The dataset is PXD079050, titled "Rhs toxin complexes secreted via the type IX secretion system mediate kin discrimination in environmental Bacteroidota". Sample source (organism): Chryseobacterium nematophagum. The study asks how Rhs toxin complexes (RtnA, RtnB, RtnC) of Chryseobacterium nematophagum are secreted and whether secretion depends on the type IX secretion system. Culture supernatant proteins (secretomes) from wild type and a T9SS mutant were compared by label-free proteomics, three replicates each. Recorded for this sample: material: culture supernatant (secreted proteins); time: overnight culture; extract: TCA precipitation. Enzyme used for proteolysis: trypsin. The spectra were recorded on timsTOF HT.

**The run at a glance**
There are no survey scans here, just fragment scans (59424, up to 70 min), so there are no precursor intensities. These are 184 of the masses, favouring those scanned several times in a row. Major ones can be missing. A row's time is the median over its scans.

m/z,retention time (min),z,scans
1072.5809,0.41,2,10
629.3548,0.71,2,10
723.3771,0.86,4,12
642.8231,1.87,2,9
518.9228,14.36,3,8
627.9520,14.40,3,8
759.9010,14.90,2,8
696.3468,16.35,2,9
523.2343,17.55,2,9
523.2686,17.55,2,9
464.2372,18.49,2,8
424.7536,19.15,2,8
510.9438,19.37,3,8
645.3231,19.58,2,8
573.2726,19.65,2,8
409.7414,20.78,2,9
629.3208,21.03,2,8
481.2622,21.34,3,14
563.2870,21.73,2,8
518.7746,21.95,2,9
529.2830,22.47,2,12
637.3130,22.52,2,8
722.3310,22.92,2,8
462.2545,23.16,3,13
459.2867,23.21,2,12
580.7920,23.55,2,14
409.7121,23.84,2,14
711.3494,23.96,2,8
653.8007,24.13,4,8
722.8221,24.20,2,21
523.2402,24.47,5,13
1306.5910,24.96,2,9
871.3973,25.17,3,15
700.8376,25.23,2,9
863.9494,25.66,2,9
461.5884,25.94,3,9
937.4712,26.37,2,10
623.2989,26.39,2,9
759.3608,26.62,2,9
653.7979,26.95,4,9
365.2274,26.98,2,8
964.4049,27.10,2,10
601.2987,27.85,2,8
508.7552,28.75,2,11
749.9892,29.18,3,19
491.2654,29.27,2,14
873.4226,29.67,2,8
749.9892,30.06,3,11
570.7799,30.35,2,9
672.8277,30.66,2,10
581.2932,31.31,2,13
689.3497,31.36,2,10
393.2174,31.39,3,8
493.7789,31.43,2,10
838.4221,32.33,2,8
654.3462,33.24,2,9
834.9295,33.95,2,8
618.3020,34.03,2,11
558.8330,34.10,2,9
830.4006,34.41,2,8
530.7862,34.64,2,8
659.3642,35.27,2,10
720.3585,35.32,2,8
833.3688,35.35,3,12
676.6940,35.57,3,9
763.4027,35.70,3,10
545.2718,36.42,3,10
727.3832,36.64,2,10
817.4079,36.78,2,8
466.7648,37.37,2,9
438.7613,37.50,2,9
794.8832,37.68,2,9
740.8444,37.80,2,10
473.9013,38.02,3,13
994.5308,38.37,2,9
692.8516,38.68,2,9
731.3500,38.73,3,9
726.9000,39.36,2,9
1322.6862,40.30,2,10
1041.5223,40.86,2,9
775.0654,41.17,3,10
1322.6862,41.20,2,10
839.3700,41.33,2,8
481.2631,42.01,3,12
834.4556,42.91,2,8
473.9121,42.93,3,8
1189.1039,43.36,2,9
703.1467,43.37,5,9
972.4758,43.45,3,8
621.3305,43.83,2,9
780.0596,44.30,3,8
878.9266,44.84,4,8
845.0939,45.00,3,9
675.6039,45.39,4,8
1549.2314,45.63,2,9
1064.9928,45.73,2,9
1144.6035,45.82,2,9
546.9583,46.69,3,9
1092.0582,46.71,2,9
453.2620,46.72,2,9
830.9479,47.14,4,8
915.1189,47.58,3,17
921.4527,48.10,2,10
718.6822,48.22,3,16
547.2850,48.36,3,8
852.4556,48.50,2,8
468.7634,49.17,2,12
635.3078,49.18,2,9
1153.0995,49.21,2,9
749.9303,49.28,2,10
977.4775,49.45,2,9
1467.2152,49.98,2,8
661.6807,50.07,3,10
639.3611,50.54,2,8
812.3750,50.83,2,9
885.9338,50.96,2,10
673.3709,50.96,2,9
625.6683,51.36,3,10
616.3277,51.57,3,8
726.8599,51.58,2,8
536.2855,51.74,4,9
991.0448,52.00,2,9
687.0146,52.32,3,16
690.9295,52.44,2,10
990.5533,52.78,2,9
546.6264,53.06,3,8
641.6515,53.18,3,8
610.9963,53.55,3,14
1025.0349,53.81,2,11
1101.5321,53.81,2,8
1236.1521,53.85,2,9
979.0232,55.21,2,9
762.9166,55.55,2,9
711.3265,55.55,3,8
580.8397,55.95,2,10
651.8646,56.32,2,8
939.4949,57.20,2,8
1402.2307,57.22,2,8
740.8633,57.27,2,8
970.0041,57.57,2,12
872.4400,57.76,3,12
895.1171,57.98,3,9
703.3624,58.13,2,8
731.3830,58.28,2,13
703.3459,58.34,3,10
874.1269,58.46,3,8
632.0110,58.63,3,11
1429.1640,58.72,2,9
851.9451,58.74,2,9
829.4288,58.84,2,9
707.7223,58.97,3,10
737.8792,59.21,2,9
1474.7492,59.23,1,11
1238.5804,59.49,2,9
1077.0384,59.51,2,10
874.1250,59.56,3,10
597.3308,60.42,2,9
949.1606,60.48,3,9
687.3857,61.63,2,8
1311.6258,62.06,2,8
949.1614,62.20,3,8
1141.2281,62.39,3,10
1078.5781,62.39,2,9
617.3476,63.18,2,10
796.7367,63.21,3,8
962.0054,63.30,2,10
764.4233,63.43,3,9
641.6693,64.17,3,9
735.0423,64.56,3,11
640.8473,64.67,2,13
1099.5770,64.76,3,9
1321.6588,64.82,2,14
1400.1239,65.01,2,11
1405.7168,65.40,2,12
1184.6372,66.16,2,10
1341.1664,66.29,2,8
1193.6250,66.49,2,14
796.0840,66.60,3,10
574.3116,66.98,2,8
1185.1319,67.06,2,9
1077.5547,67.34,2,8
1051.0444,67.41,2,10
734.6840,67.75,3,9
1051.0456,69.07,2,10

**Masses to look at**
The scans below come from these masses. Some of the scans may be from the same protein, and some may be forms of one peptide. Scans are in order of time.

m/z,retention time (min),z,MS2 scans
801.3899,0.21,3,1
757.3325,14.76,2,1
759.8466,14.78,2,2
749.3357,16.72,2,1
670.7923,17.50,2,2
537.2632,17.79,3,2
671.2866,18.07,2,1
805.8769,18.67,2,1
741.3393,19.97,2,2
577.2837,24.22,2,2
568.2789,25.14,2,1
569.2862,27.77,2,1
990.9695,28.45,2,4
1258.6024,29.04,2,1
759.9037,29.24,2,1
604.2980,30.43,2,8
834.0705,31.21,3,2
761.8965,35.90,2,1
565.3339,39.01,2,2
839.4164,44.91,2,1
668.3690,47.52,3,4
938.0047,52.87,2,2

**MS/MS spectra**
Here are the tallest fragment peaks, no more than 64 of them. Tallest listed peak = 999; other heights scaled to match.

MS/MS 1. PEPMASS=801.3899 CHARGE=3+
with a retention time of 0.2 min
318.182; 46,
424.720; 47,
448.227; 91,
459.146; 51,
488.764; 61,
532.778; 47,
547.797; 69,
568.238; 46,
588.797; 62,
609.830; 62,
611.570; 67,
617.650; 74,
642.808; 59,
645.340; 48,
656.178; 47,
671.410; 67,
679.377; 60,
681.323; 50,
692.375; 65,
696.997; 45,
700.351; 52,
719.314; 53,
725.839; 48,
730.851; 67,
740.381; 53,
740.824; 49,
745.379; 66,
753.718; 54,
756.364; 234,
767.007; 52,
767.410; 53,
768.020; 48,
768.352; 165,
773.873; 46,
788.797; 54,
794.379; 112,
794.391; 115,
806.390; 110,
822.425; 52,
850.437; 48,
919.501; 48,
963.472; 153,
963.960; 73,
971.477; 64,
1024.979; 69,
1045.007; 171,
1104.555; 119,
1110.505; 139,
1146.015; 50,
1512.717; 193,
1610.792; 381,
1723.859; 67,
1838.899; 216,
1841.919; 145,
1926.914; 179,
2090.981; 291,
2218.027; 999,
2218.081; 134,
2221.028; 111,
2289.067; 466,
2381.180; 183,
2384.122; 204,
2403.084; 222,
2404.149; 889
What each peak is: 756.364 [y13 2+] | 1610.792 [y14 +V] | 1723.859 [y15 +I] | 1838.899 [y16 +D] | 963.472 [y17 2+ +S] | 1045.007 [y18 2+ +Y] | 2218.027 [y19 +E] | 2289.067 [y20 +A]
Peptide candidates:
1. LAEYSDIVLDTHVDIEAC(+57.02)PNK (90%)

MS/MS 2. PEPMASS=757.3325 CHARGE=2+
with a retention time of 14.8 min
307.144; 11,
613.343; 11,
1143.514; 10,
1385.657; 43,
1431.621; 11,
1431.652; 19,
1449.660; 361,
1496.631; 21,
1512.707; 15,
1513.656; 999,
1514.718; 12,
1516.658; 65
What each peak is: 307.144 [y2 +C(+57.02)K] | 613.343 [b5] | 1143.514 [b11-CH4SO] | 1513.656 [precursor]
Peptide candidates:
1. LRNQTGAGM(+15.99)M(+15.99)DC(+57.02)K (60%)
2. none of these (40%)

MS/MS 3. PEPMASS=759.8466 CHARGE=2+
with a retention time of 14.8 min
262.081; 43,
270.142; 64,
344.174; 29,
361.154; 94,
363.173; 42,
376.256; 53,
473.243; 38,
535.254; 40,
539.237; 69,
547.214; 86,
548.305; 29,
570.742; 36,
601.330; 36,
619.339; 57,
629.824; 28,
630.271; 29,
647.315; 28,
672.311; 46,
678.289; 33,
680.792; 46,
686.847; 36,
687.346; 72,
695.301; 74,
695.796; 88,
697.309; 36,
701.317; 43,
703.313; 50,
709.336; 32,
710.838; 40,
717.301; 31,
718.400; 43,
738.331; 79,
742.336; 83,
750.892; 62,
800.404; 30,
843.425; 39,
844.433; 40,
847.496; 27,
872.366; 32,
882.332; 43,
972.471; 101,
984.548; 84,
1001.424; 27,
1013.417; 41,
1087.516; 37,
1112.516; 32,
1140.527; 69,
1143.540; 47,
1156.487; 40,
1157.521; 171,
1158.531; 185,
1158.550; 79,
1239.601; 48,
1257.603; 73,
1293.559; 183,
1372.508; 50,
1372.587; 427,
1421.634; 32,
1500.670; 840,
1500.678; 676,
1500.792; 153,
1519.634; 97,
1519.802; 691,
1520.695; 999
What each peak is: no assignments
Peptide candidates: no peptide assigned

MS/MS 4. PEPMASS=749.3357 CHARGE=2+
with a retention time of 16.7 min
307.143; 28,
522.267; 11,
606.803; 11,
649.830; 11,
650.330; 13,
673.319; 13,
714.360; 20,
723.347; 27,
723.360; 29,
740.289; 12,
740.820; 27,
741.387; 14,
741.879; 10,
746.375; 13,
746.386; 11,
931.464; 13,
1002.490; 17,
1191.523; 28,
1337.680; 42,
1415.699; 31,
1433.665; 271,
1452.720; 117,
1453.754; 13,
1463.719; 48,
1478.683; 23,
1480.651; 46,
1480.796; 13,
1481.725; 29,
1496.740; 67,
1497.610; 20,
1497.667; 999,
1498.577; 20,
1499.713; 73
What each peak is: 307.143 [y2 +C(+57.02)K] | 741.387 [b7] | 1191.523 [b11] | 740.820 [precursor-NH3 2+] | 1497.667 [precursor]
Peptide candidates:
1. LRNQTGAGMM(+15.99)DC(+57.02)K (35%)
2. LRNQTGAGM(+15.99)MDC(+57.02)K (25%)
3. none of these (40%)
The doubt is over which residue is modified.

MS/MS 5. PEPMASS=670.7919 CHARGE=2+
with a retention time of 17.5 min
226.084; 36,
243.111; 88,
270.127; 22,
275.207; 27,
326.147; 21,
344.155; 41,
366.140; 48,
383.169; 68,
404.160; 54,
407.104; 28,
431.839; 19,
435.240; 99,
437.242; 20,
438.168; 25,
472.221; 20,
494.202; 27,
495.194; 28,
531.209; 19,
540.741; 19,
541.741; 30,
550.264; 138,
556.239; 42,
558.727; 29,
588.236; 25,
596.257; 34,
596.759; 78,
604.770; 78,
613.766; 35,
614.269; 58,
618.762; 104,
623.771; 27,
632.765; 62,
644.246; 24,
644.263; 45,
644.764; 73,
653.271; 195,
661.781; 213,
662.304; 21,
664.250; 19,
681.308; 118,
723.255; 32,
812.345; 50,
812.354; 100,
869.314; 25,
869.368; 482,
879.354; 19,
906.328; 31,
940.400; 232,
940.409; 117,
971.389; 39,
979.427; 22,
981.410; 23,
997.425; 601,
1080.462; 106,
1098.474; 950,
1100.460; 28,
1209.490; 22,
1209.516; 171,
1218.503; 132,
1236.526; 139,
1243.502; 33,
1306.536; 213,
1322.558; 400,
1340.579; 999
What each peak is: 275.207 [y2 +KK] | 435.240 [y3 +C(+57.02)] | 550.264 [y4 +D] | 681.308 [y5 +M] | 812.345 [y6 +M] | 869.368 [y7 +G] | 940.409 [y8 +A] | 997.425 [y9 +G] | 1098.474 [y10 +T] | 613.766 [y11 2+ +Q] | 243.111 [b2 +NQ] | 344.155 [b3 +T] | 472.221 [b5 +GA] | 906.328 [b9] | 979.427 [y9-H2O] | 1080.462 [y10-H2O] | 540.741 [y10-H2O 2+] | 1209.516 [y11-NH3] | 604.770 [y11-H2O 2+] | 226.084 [b2-NH3] | 326.147 [b3-H2O] | 383.169 [b4-H2O] | 661.781 [precursor-H2O 2+] | 1340.579 [precursor] | 404.160 [internal-DC(+57.02)K] | 407.104 [internal-MDC(+57.02)]
Peptide candidates:
1. NQTGAGMMDC(+57.02)KK (99%)

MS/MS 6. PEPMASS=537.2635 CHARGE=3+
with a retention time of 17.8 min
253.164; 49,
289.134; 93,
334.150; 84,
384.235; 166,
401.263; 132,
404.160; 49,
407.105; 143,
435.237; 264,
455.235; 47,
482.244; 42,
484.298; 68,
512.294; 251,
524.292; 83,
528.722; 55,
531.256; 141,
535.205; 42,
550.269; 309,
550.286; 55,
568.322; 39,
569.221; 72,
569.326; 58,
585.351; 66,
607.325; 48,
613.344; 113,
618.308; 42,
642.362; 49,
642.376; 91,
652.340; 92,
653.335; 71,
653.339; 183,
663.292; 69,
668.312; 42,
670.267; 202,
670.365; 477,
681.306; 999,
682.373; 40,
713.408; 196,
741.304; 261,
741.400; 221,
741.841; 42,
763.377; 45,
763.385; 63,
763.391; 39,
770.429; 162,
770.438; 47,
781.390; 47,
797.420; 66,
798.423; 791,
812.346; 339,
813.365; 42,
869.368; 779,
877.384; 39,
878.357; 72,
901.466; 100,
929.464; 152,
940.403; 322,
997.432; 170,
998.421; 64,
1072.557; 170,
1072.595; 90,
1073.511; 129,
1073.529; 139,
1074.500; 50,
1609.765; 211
Against scan 5, this peptide measures about 269.20 Da heavier. Shared peaks include scan 5's y3, y4, y5, y6, y7, y8 and y9. Shifted by that mass: scan 5's b3 to 613.344 (b5 here).
What each peak is: 435.237 [y3 +C(+57.02)KK] | 550.269 [y4 +D] | 681.306 [y5 +M] | 812.346 [y6 +M] | 869.368 [y7 +G] | 940.403 [y8 +A] | 997.432 [y9 +G] | 384.235 [b3 +LRN] | 512.294 [b4 +Q] | 613.344 [b5 +T] | 670.365 [b6 +G] | 741.400 [b7 +A] | 798.423 [b8 +G] | 929.464 [b9 +M] | 663.292 [y5-H2O] | 253.164 [b2-NH3] | 653.335 [b6-NH3] | 781.390 [b8-NH3] | 484.298 [a4] | 585.351 [a5] | 713.408 [a7] | 770.429 [a8] | 901.466 [a9] | 531.256 [precursor-H2O 3+] | 1609.765 [precursor] | 289.134 [internal-C(+57.02)K] | 404.160 [internal-DC(+57.02)K] | 407.105 [internal-MDC(+57.02)]
Peptide candidates:
1. LRNQTGAGMMDC(+57.02)KK (99%)

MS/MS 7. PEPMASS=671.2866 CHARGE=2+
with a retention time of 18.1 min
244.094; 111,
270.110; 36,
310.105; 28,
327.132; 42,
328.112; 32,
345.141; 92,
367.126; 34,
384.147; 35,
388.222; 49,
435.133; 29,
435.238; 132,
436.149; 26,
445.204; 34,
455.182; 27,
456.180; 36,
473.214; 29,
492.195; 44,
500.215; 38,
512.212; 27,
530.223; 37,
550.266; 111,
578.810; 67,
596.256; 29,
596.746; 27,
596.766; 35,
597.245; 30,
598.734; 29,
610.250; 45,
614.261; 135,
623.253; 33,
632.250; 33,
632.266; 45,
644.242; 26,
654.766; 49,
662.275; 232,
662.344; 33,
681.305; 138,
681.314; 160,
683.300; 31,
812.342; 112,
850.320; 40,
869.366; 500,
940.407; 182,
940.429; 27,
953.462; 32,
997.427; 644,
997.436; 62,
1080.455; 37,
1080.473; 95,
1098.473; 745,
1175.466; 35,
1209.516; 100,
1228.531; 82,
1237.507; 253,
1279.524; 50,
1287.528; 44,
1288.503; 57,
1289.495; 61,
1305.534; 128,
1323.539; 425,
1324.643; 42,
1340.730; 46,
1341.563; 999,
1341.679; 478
Against scan 5, the neutral mass is about 0.99 Da heavier. Recurring here: scan 5's y3, y4, y5, y6, y7, y8, y9 and y10. Shifted by that mass, divided by the ion's charge: that scan's b2 to 244.094, b3 to 345.141, y11 2+ to 614.261.
What each peak is: 435.238 [y3 +C(+57.02)KK] | 550.266 [y4 +D] | 681.305 [y5 +M] | 812.342 [y6 +M] | 869.366 [y7 +G] | 940.407 [y8 +A] | 997.427 [y9 +G] | 1098.473 [y10 +T] | 614.261 [y11 2+ +Q(+0.98)] | 244.094 [b2 +NQ(+0.98)] | 345.141 [b3 +T] | 530.223 [b6 +GAG] | 1080.455 [y10-H2O] | 1209.516 [y11-H2O] | 327.132 [b3-H2O] | 328.112 [b3-NH3] | 384.147 [b4-H2O] | 512.212 [b6-H2O] | 644.242 [b7-NH3] | 662.275 [precursor-H2O 2+] | 1341.563 [precursor]
Peptide candidates:
1. NQ(+0.98)TGAGMMDC(+57.02)KK (98%)

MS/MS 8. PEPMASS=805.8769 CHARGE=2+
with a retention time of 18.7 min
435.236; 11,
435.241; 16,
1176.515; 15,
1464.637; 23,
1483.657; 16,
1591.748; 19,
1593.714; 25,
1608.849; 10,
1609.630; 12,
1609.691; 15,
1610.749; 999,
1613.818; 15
What each peak is: 435.241 [y3 +C(+57.02)KK] | 1176.515 [b11] | 1464.637 [b13 +C(+57.02)K] | 1610.749 [precursor]
Peptide candidates:
1. LRNQ(+0.98)TGAGMMDC(+57.02)KK (30%)
2. LRN(+0.98)QTGAGMMDC(+57.02)KK (25%)
3. none of these (45%)
The doubt is over which residue is modified.

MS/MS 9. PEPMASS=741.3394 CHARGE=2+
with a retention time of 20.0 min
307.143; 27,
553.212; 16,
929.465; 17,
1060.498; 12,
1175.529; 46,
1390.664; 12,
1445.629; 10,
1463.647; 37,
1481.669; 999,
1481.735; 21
What each peak is: 307.143 [y2 +C(+57.02)K] | 553.212 [y4 +MD] | 929.465 [b9] | 1060.498 [b10 +M] | 1175.529 [b11 +D] | 1481.669 [precursor]
Peptide candidates:
1. LRNQTGAGMMDC(+57.02)K (90%)

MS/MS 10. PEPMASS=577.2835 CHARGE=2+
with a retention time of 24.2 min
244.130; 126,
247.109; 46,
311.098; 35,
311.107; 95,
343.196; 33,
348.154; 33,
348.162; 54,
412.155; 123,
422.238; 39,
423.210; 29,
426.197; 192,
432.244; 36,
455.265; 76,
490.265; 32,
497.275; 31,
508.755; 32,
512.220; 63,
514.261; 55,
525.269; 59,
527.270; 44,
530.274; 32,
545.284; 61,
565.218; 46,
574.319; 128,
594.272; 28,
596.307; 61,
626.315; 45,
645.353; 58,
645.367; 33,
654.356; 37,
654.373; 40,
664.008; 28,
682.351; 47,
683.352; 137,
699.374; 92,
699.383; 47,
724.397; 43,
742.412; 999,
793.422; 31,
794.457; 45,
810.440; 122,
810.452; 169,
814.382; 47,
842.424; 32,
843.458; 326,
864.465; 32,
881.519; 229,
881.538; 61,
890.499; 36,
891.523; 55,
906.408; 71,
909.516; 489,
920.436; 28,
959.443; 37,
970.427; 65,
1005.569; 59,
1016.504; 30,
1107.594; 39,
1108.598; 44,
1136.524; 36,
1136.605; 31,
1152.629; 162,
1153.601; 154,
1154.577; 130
What each peak is: 432.244 [y4] | 574.319 [y6 +AA] | 645.353 [y7 +A] | 742.412 [y8 +P] | 843.458 [y9 +T] | 422.238 [y9 2+] | 311.107 [b2 +M(+15.99)Y] | 412.155 [b3 +T] | 724.397 [y8-H2O] | 247.109 [b2-CH4SO] | 348.154 [b3-CH4SO] | 545.284 [precursor-CH4SO 2+] | 426.197 [internal-PAAAD] | 525.269 [internal-PAAADV]
Peptide candidates:
1. M(+15.99)YTPAAADVAK (99%)

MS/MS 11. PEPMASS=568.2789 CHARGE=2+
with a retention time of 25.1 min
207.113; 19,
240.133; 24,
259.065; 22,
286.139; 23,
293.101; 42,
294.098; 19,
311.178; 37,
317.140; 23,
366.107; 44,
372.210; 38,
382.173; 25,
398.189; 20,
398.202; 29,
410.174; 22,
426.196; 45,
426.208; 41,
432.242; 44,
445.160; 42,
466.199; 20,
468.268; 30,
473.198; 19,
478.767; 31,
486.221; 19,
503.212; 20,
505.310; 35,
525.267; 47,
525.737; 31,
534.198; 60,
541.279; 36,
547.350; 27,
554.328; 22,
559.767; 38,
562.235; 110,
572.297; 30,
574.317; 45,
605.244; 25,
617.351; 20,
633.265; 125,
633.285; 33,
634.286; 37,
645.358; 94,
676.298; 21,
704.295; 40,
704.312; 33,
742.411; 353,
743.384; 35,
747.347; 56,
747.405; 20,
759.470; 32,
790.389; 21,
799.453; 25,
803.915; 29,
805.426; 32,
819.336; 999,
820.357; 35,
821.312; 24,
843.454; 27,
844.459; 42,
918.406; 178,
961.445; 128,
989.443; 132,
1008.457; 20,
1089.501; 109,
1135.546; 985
What each peak is: no assignments
Peptide candidates: unassigned

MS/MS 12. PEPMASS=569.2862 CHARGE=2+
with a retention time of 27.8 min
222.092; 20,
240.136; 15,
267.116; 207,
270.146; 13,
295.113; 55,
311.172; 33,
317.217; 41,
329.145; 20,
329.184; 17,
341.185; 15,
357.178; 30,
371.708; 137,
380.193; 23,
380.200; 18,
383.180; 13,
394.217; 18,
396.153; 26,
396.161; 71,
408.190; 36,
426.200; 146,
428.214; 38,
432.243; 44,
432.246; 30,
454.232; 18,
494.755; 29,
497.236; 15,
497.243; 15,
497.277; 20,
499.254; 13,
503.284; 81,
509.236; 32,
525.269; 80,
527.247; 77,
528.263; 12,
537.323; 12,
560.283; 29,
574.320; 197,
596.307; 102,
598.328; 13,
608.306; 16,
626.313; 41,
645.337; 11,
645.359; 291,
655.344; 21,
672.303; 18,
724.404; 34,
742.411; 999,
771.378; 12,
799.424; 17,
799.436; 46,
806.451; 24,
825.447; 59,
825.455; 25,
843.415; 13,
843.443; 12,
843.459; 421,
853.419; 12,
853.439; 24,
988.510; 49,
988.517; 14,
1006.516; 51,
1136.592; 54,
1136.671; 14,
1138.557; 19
Relative to scan 10, the neutral mass is about 15.99 Da lighter. Shared peaks include that scan's y4, y6, y7, y8 and y9. Shifted by that mass: scan 10's b2 to 295.113, b3 to 396.161.
What each peak is: 317.217 [y3 +VAK] | 432.246 [y4 +D] | 503.284 [y5 +A] | 574.320 [y6 +A] | 645.359 [y7 +A] | 742.411 [y8 +P] | 371.708 [y8 2+] | 843.459 [y9 +T] | 1006.516 [y10 +Y] | 295.113 [b2 +MY] | 396.161 [b3 +T] | 724.404 [y8-H2O] | 825.447 [y9-H2O] | 988.510 [y10-H2O] | 494.755 [y10-H2O 2+] | 267.116 [a2] | 560.283 [precursor-H2O 2+] | 240.136 [internal-PAA] | 270.146 [internal-TPA] | 311.172 [internal-PAAA] | 329.145 [internal-AAAD] | 341.185 [internal-TPAA] | 357.178 [internal-AADV] | 426.200 [internal-PAAAD] | 525.269 [internal-PAAADV]
Peptide candidates:
1. MYTPAAADVAK (99%)

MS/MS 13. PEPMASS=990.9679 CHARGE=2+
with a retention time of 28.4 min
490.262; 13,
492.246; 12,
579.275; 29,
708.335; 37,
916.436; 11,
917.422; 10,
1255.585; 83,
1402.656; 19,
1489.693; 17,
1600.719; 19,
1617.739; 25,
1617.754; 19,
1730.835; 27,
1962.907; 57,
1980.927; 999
What each peak is: 490.262 [y5] | 916.436 [y9] | 1255.585 [y12 +PNQ] | 1402.656 [y13 +F] | 1489.693 [y14 +S] | 1617.739 [y15 +Q] | 1730.835 [y16 +I] | 492.246 [b4] | 579.275 [b5 +S] | 1600.719 [y15-NH3] | 708.335 [b6-H2O] | 1980.927 [precursor]
Peptide candidates:
1. SYIQSFPNQGHTMNASAK (90%)

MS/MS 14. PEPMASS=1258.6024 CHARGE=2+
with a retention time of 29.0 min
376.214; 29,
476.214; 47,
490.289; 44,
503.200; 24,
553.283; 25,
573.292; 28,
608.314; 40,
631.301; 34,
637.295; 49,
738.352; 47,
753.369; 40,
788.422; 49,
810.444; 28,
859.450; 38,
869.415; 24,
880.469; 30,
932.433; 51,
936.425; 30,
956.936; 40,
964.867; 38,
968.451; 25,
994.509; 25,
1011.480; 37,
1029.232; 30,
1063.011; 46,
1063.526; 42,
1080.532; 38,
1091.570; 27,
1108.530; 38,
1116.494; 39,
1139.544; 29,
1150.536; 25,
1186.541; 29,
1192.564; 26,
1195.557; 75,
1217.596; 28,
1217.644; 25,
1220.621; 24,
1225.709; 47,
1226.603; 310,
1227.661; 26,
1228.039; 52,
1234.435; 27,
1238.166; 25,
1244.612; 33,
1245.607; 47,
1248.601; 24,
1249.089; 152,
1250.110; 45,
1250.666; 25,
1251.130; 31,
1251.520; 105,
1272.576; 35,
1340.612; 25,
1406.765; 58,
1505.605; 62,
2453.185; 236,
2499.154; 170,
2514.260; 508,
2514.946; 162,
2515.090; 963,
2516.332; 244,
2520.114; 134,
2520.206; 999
What each peak is: 376.214 [y4] | 637.295 [y6 +M(+15.99)N] | 738.352 [y7 +T] | 932.433 [y9 +GH] | 1063.011 [y19 2+] | 1245.607 [b10] | 1080.532 [b9-H2O] | 1226.603 [precursor-CH4SO 2+]
Peptide candidates:
1. YIDKSYIQSFPNQGHTM(+15.99)NASAK (90%)

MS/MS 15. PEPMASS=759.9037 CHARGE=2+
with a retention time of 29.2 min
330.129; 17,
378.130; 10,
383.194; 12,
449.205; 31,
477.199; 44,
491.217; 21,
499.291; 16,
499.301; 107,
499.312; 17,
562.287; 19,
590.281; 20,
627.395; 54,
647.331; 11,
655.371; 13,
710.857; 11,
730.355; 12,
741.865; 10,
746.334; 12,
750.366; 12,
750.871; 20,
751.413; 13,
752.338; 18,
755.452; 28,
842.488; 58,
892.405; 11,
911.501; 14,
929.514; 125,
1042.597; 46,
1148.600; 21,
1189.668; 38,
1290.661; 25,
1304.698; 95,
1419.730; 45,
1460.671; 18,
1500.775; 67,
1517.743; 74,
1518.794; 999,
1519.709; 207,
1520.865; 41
What each peak is: 499.301 [y4] | 627.395 [y5 +K] | 755.452 [y6 +Q] | 842.488 [y7 +S] | 929.514 [y8 +S] | 1042.597 [y9 +L] | 1189.668 [y10 +F] | 1304.698 [y11 +D] | 1419.730 [y12 +D] | 330.129 [b3 +VDD] | 477.199 [b4 +F] | 590.281 [b5 +L] | 892.405 [b8 +SSQ] | 911.501 [y8-H2O] | 746.334 [b7-H2O] | 449.205 [a4] | 562.287 [a5] | 1518.794 [precursor] | 378.130 [internal-DDF] | 491.217 [internal-DDFL]
Peptide candidates:
1. VDDFLSSQKPQVR (99%)

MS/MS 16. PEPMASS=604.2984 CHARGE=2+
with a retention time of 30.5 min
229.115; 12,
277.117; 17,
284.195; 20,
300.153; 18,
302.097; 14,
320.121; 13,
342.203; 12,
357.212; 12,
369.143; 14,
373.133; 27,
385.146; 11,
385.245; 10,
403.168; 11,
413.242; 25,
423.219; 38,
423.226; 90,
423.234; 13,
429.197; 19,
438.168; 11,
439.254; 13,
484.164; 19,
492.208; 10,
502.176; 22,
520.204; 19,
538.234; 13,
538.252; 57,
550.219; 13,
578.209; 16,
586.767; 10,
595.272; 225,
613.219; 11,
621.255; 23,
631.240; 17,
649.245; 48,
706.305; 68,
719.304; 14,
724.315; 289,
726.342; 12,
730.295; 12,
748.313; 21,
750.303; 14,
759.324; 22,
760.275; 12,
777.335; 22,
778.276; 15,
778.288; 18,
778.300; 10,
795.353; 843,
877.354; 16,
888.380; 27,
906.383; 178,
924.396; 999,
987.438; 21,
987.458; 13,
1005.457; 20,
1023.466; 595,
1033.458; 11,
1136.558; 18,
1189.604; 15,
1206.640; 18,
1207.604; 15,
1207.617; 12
What each peak is: 423.226 [y3 +FEK] | 538.252 [y4 +D] | 595.272 [y5 +G] | 724.315 [y6 +E] | 795.353 [y7 +A] | 924.396 [y8 +E] | 1023.466 [y9 +V] | 1136.558 [y10 +L] | 284.195 [b3 +ALV] | 413.242 [b4 +E] | 706.305 [y6-H2O] | 777.335 [y7-H2O] | 906.383 [y8-H2O] | 1005.457 [y9-H2O] | 385.245 [a4] | 277.117 [internal-FE] | 302.097 [internal-EGD] | 342.203 [internal-LVE] | 373.133 [internal-AEGD] | 429.197 [internal-VEAE]
Peptide candidates:
1. ALVEAEGDFEK (99%)

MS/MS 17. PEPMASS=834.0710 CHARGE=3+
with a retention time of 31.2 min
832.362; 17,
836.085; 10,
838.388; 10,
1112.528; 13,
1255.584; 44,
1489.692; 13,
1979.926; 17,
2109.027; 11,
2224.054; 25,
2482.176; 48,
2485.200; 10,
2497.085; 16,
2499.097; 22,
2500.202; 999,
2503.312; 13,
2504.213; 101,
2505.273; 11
What each peak is: 1255.584 [y12] | 1489.692 [y14 +SF] | 2109.027 [y19] | 2224.054 [y20 +D] | 1112.528 [y20 2+] | 2500.202 [precursor]
Peptide candidates:
1. YIDKSYIQSFPNQGHTMNASAK (60%)
2. none of these (40%)

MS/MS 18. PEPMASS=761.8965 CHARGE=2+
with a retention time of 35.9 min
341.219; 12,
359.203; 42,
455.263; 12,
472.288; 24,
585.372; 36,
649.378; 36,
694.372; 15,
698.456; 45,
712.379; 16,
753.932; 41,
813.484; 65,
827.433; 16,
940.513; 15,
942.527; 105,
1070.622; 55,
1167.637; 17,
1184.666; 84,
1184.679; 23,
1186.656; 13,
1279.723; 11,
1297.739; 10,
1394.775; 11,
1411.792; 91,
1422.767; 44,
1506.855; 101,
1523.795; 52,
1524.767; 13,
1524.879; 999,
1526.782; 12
What each peak is: no assignments
Peptide candidates: unassigned

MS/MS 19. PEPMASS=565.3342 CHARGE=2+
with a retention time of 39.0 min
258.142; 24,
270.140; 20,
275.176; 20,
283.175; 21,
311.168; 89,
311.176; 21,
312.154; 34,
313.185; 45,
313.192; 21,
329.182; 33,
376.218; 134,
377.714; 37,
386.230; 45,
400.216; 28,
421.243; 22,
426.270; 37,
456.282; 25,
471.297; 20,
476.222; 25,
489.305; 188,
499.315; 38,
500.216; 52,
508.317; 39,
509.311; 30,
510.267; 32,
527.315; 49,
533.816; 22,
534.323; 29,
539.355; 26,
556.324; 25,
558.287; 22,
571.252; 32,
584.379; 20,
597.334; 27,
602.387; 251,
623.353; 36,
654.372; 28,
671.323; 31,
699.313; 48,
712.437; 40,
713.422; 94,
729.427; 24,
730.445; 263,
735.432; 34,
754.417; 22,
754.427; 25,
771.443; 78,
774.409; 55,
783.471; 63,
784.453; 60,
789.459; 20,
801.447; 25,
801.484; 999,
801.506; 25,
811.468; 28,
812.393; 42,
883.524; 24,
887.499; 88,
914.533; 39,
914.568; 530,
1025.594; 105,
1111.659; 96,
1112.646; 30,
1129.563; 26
What each peak is: 275.176 [y2 +QK] | 376.218 [y3 +T] | 489.305 [y4 +L] | 602.387 [y5 +I] | 730.445 [y6 +Q] | 801.484 [y7 +A] | 914.568 [y8 +I] | 508.317 [y9 2+ +T] | 329.182 [b3 +NTI] | 400.216 [b4 +A] | 258.142 [y2-NH3] | 471.297 [y4-H2O] | 584.379 [y5-H2O] | 712.437 [y6-H2O] | 713.422 [y6-NH3] | 783.471 [y7-H2O] | 784.453 [y7-NH3] | 499.315 [y9-H2O 2+] | 311.168 [b3-H2O] | 312.154 [b3-NH3] | 510.267 [b5-H2O] | 623.353 [b6-H2O] | 556.324 [precursor-H2O 2+] | 313.185 [internal-IAQ] | 426.270 [internal-IAQI] | 456.282 [internal-QILT]
Peptide candidates:
1. NTIAQILTQK (99%)

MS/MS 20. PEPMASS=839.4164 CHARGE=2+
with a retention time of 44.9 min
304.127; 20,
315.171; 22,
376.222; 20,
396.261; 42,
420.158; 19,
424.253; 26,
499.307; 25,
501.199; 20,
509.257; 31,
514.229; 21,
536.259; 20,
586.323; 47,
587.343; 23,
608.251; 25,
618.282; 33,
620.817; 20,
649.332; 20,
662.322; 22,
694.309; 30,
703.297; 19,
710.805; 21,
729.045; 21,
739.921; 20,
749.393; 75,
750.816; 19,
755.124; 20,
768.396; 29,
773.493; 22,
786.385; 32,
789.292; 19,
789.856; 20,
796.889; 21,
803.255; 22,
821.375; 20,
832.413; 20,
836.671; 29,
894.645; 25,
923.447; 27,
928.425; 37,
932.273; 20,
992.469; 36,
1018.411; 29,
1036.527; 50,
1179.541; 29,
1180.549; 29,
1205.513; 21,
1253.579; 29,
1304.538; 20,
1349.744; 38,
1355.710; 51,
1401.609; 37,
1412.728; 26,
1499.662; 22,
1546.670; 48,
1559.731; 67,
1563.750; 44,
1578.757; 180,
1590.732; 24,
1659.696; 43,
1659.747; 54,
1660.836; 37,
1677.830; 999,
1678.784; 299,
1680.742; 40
What each peak is: 499.307 [y4] | 586.323 [y5 +S] | 749.393 [y6 +Y] | 992.469 [y8 +NE] | 1578.757 [y13] | 424.253 [b4] | 1179.541 [b10] | 396.261 [a4] | 1677.830 [precursor] | 1180.549 [b10 iso1]
Peptide candidates:
1. VPNLN(+0.98)FNEYSPINR (25%)
2. VPN(+0.98)LNFNEYSPINR (25%)
3. none of these (50%)
The doubt is over which residue is modified.

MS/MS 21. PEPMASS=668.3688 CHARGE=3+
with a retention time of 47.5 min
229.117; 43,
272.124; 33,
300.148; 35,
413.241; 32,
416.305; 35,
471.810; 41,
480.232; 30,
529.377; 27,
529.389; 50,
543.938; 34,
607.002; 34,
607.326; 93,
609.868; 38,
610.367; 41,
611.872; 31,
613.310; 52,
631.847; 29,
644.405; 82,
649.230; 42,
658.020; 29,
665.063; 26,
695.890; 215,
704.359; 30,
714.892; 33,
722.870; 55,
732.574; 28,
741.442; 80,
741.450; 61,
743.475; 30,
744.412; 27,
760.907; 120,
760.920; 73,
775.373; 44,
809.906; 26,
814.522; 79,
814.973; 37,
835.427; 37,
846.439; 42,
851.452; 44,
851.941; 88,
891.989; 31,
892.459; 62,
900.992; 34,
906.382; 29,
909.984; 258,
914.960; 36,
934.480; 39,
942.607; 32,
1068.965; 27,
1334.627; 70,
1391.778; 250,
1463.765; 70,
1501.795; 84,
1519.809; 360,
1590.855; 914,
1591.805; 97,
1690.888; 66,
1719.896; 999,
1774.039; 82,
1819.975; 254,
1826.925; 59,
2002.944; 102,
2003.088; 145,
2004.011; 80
Against scan 16, this peptide measures about 795.50 Da heavier. Recurring here: scan 16's b4. Shifted by that mass: scan 16's y6 to 1519.809 (y13 here), y7 to 1590.855 (y14 here), y8 to 1719.896 (y15 here).
What each peak is: 416.305 [y3 +LRK] | 529.377 [y4 +I] | 644.405 [y5 +D] | 743.475 [y6 +V] | 814.522 [y7 +A] | 942.607 [y8 +K] | 471.810 [y8 2+] | 609.868 [y10 2+ +FE] | 695.890 [y12 2+ +GD] | 1519.809 [y13 +E] | 1590.855 [y14 +A] | 1719.896 [y15 +E] | 909.984 [y16 2+ +V] | 413.241 [b4] | 613.310 [b6 +AE] | 1501.795 [y13-H2O] | 851.452 [y15-H2O 2+] | 851.941 [y15-NH3 2+] | 900.992 [y16-H2O 2+] | 2003.088 [precursor] | 229.117 [internal-VE] | 610.367 [y10 2+ iso1]
Peptide candidates:
1. ALVEAEGDFEKAVDILRK (99%)

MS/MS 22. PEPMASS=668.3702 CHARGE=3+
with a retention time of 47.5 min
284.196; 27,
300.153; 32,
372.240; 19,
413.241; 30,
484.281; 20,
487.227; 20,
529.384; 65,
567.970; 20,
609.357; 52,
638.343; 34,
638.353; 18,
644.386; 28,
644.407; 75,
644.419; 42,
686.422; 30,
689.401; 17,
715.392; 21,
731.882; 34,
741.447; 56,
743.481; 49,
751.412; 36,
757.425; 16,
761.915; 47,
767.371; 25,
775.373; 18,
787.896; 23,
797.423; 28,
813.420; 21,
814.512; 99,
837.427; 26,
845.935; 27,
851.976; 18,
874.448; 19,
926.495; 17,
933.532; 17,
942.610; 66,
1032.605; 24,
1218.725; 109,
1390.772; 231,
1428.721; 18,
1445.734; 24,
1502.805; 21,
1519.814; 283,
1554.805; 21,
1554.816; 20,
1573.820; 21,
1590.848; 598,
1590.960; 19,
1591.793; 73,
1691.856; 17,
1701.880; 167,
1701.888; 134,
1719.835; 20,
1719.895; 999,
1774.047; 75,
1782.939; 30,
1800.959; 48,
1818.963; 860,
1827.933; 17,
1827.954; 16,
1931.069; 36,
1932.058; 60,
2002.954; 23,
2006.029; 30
Same precursor as scan 21 and at about the same time. Recurring here: scan 21's y4, y5, y6, y7, y8, y13, y14 and y15.
What each peak is: 529.384 [y4] | 644.407 [y5 +D] | 743.481 [y6 +V] | 372.240 [y6 2+] | 814.512 [y7 +A] | 942.610 [y8 +K] | 1218.725 [y10 +FE] | 1390.772 [y12 +GD] | 1519.814 [y13 +E] | 1590.848 [y14 +A] | 1719.895 [y15 +E] | 1818.963 [y16 +V] | 1932.058 [y17 +L] | 284.196 [b3 +ALV] | 413.241 [b4 +E] | 484.281 [b5 +A] | 1502.805 [y13-NH3] | 751.412 [y13-H2O 2+] | 1573.820 [y14-NH3] | 1701.880 [y15-H2O] | 1800.959 [y16-H2O] | 767.371 [b8-H2O] | 300.153 [internal-VEA]
Peptide candidates:
1. ALVEAEGDFEKAVDILRK (99%)

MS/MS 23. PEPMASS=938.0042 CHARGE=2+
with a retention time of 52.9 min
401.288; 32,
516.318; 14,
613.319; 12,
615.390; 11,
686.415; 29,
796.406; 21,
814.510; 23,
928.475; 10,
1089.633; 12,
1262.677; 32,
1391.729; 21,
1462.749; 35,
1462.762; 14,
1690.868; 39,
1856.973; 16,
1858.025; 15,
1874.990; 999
Compared with scan 21, the neutral mass is about 128.09 Da lighter. Recurring here: that scan's b6. Shifted by that mass: scan 21's y4 to 401.288 (y3 here), y5 to 516.318 (y4 here), y6 to 615.390 (y5 here), y7 to 686.415 (y6 here), y8 to 814.510 (y7 here).
What each peak is: 401.288 [y3 +ILR] | 516.318 [y4 +D] | 615.390 [y5 +V] | 686.415 [y6 +A] | 814.510 [y7 +K] | 1262.677 [y11] | 1391.729 [y12 +E] | 1462.749 [y13 +A] | 796.406 [y14 2+ +E] | 1690.868 [y15 +V] | 613.319 [b6] | 1874.990 [precursor]
Peptide candidates:
1. ALVEAEGDFEKAVDILR (99%)

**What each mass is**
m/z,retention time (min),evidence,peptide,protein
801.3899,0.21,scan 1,LAEYSDIVLDTHVDIEAC(+57.02)PNK,KpsF/GutQ family sugar-phosphate isomerase (A0A3M7L8M8)
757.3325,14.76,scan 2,LRNQTGAGM(+15.99)M(+15.99)DC(+57.02)K (uncertain),"tsf, if the peptide is right"
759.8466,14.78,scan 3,not assigned,-
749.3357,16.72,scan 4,LRNQTGAGMM(+15.99)DC(+57.02)K (only a guess),"tsf, if the peptide is right"
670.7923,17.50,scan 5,NQTGAGMMDC(+57.02)KK,tsf
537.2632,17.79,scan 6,LRNQTGAGMMDC(+57.02)KK,tsf
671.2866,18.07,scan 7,NQ(+0.98)TGAGMMDC(+57.02)KK,tsf
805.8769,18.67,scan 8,LRNQ(+0.98)TGAGMMDC(+57.02)KK (only a guess),"tsf, if the peptide is right"
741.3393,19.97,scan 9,LRNQTGAGMMDC(+57.02)K,tsf
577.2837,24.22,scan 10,M(+15.99)YTPAAADVAK,tsf
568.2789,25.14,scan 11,not assigned,-
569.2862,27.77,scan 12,MYTPAAADVAK,tsf
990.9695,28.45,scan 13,SYIQSFPNQGHTMNASAK,Alpha/beta hydrolase (A0A3M7LG72)
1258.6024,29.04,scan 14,YIDKSYIQSFPNQGHTM(+15.99)NASAK,Alpha/beta hydrolase (A0A3M7LG72)
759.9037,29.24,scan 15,VDDFLSSQKPQVR,KpsF/GutQ family sugar-phosphate isomerase (A0A3M7L8M8)
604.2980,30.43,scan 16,ALVEAEGDFEK,tsf
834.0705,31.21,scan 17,YIDKSYIQSFPNQGHTMNASAK (uncertain),"Alpha/beta hydrolase (A0A3M7LG72), if the peptide is right"
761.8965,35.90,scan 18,not assigned,-
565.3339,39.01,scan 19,NTIAQILTQK,Alpha/beta hydrolase (A0A3M7LG72)
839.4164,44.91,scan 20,VPNLN(+0.98)FNEYSPINR (only a guess),"Alpha/beta hydrolase (A0A3M7LG72), if the peptide is right"
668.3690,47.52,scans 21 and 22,ALVEAEGDFEKAVDILRK,tsf
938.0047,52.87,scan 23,ALVEAEGDFEKAVDILR,tsf

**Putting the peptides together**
- Scans 1 and 15: 2 peptides of KpsF/GutQ family sugar-phosphate isomerase (D1632_12165, A0A3M7L8M8). These scans cover residues 131-151 and 200-212 of its 319 residues.
- Scans 5, 6, 7, 9, 10, 12, 16, 21, 22 and 23: 7 peptides of Elongation factor Ts (tsf, A0A3M7L7Q4). These scans cover residues 1-43 of its 273 residues. Scans 2, 4 and 8 may belong here too.
- Scans 13, 14 and 19: 3 peptides of Alpha/beta hydrolase (D1632_03905, A0A3M7LG72). These scans cover residues 281-312 of its 315 residues. Scans 17 and 20 may belong here too.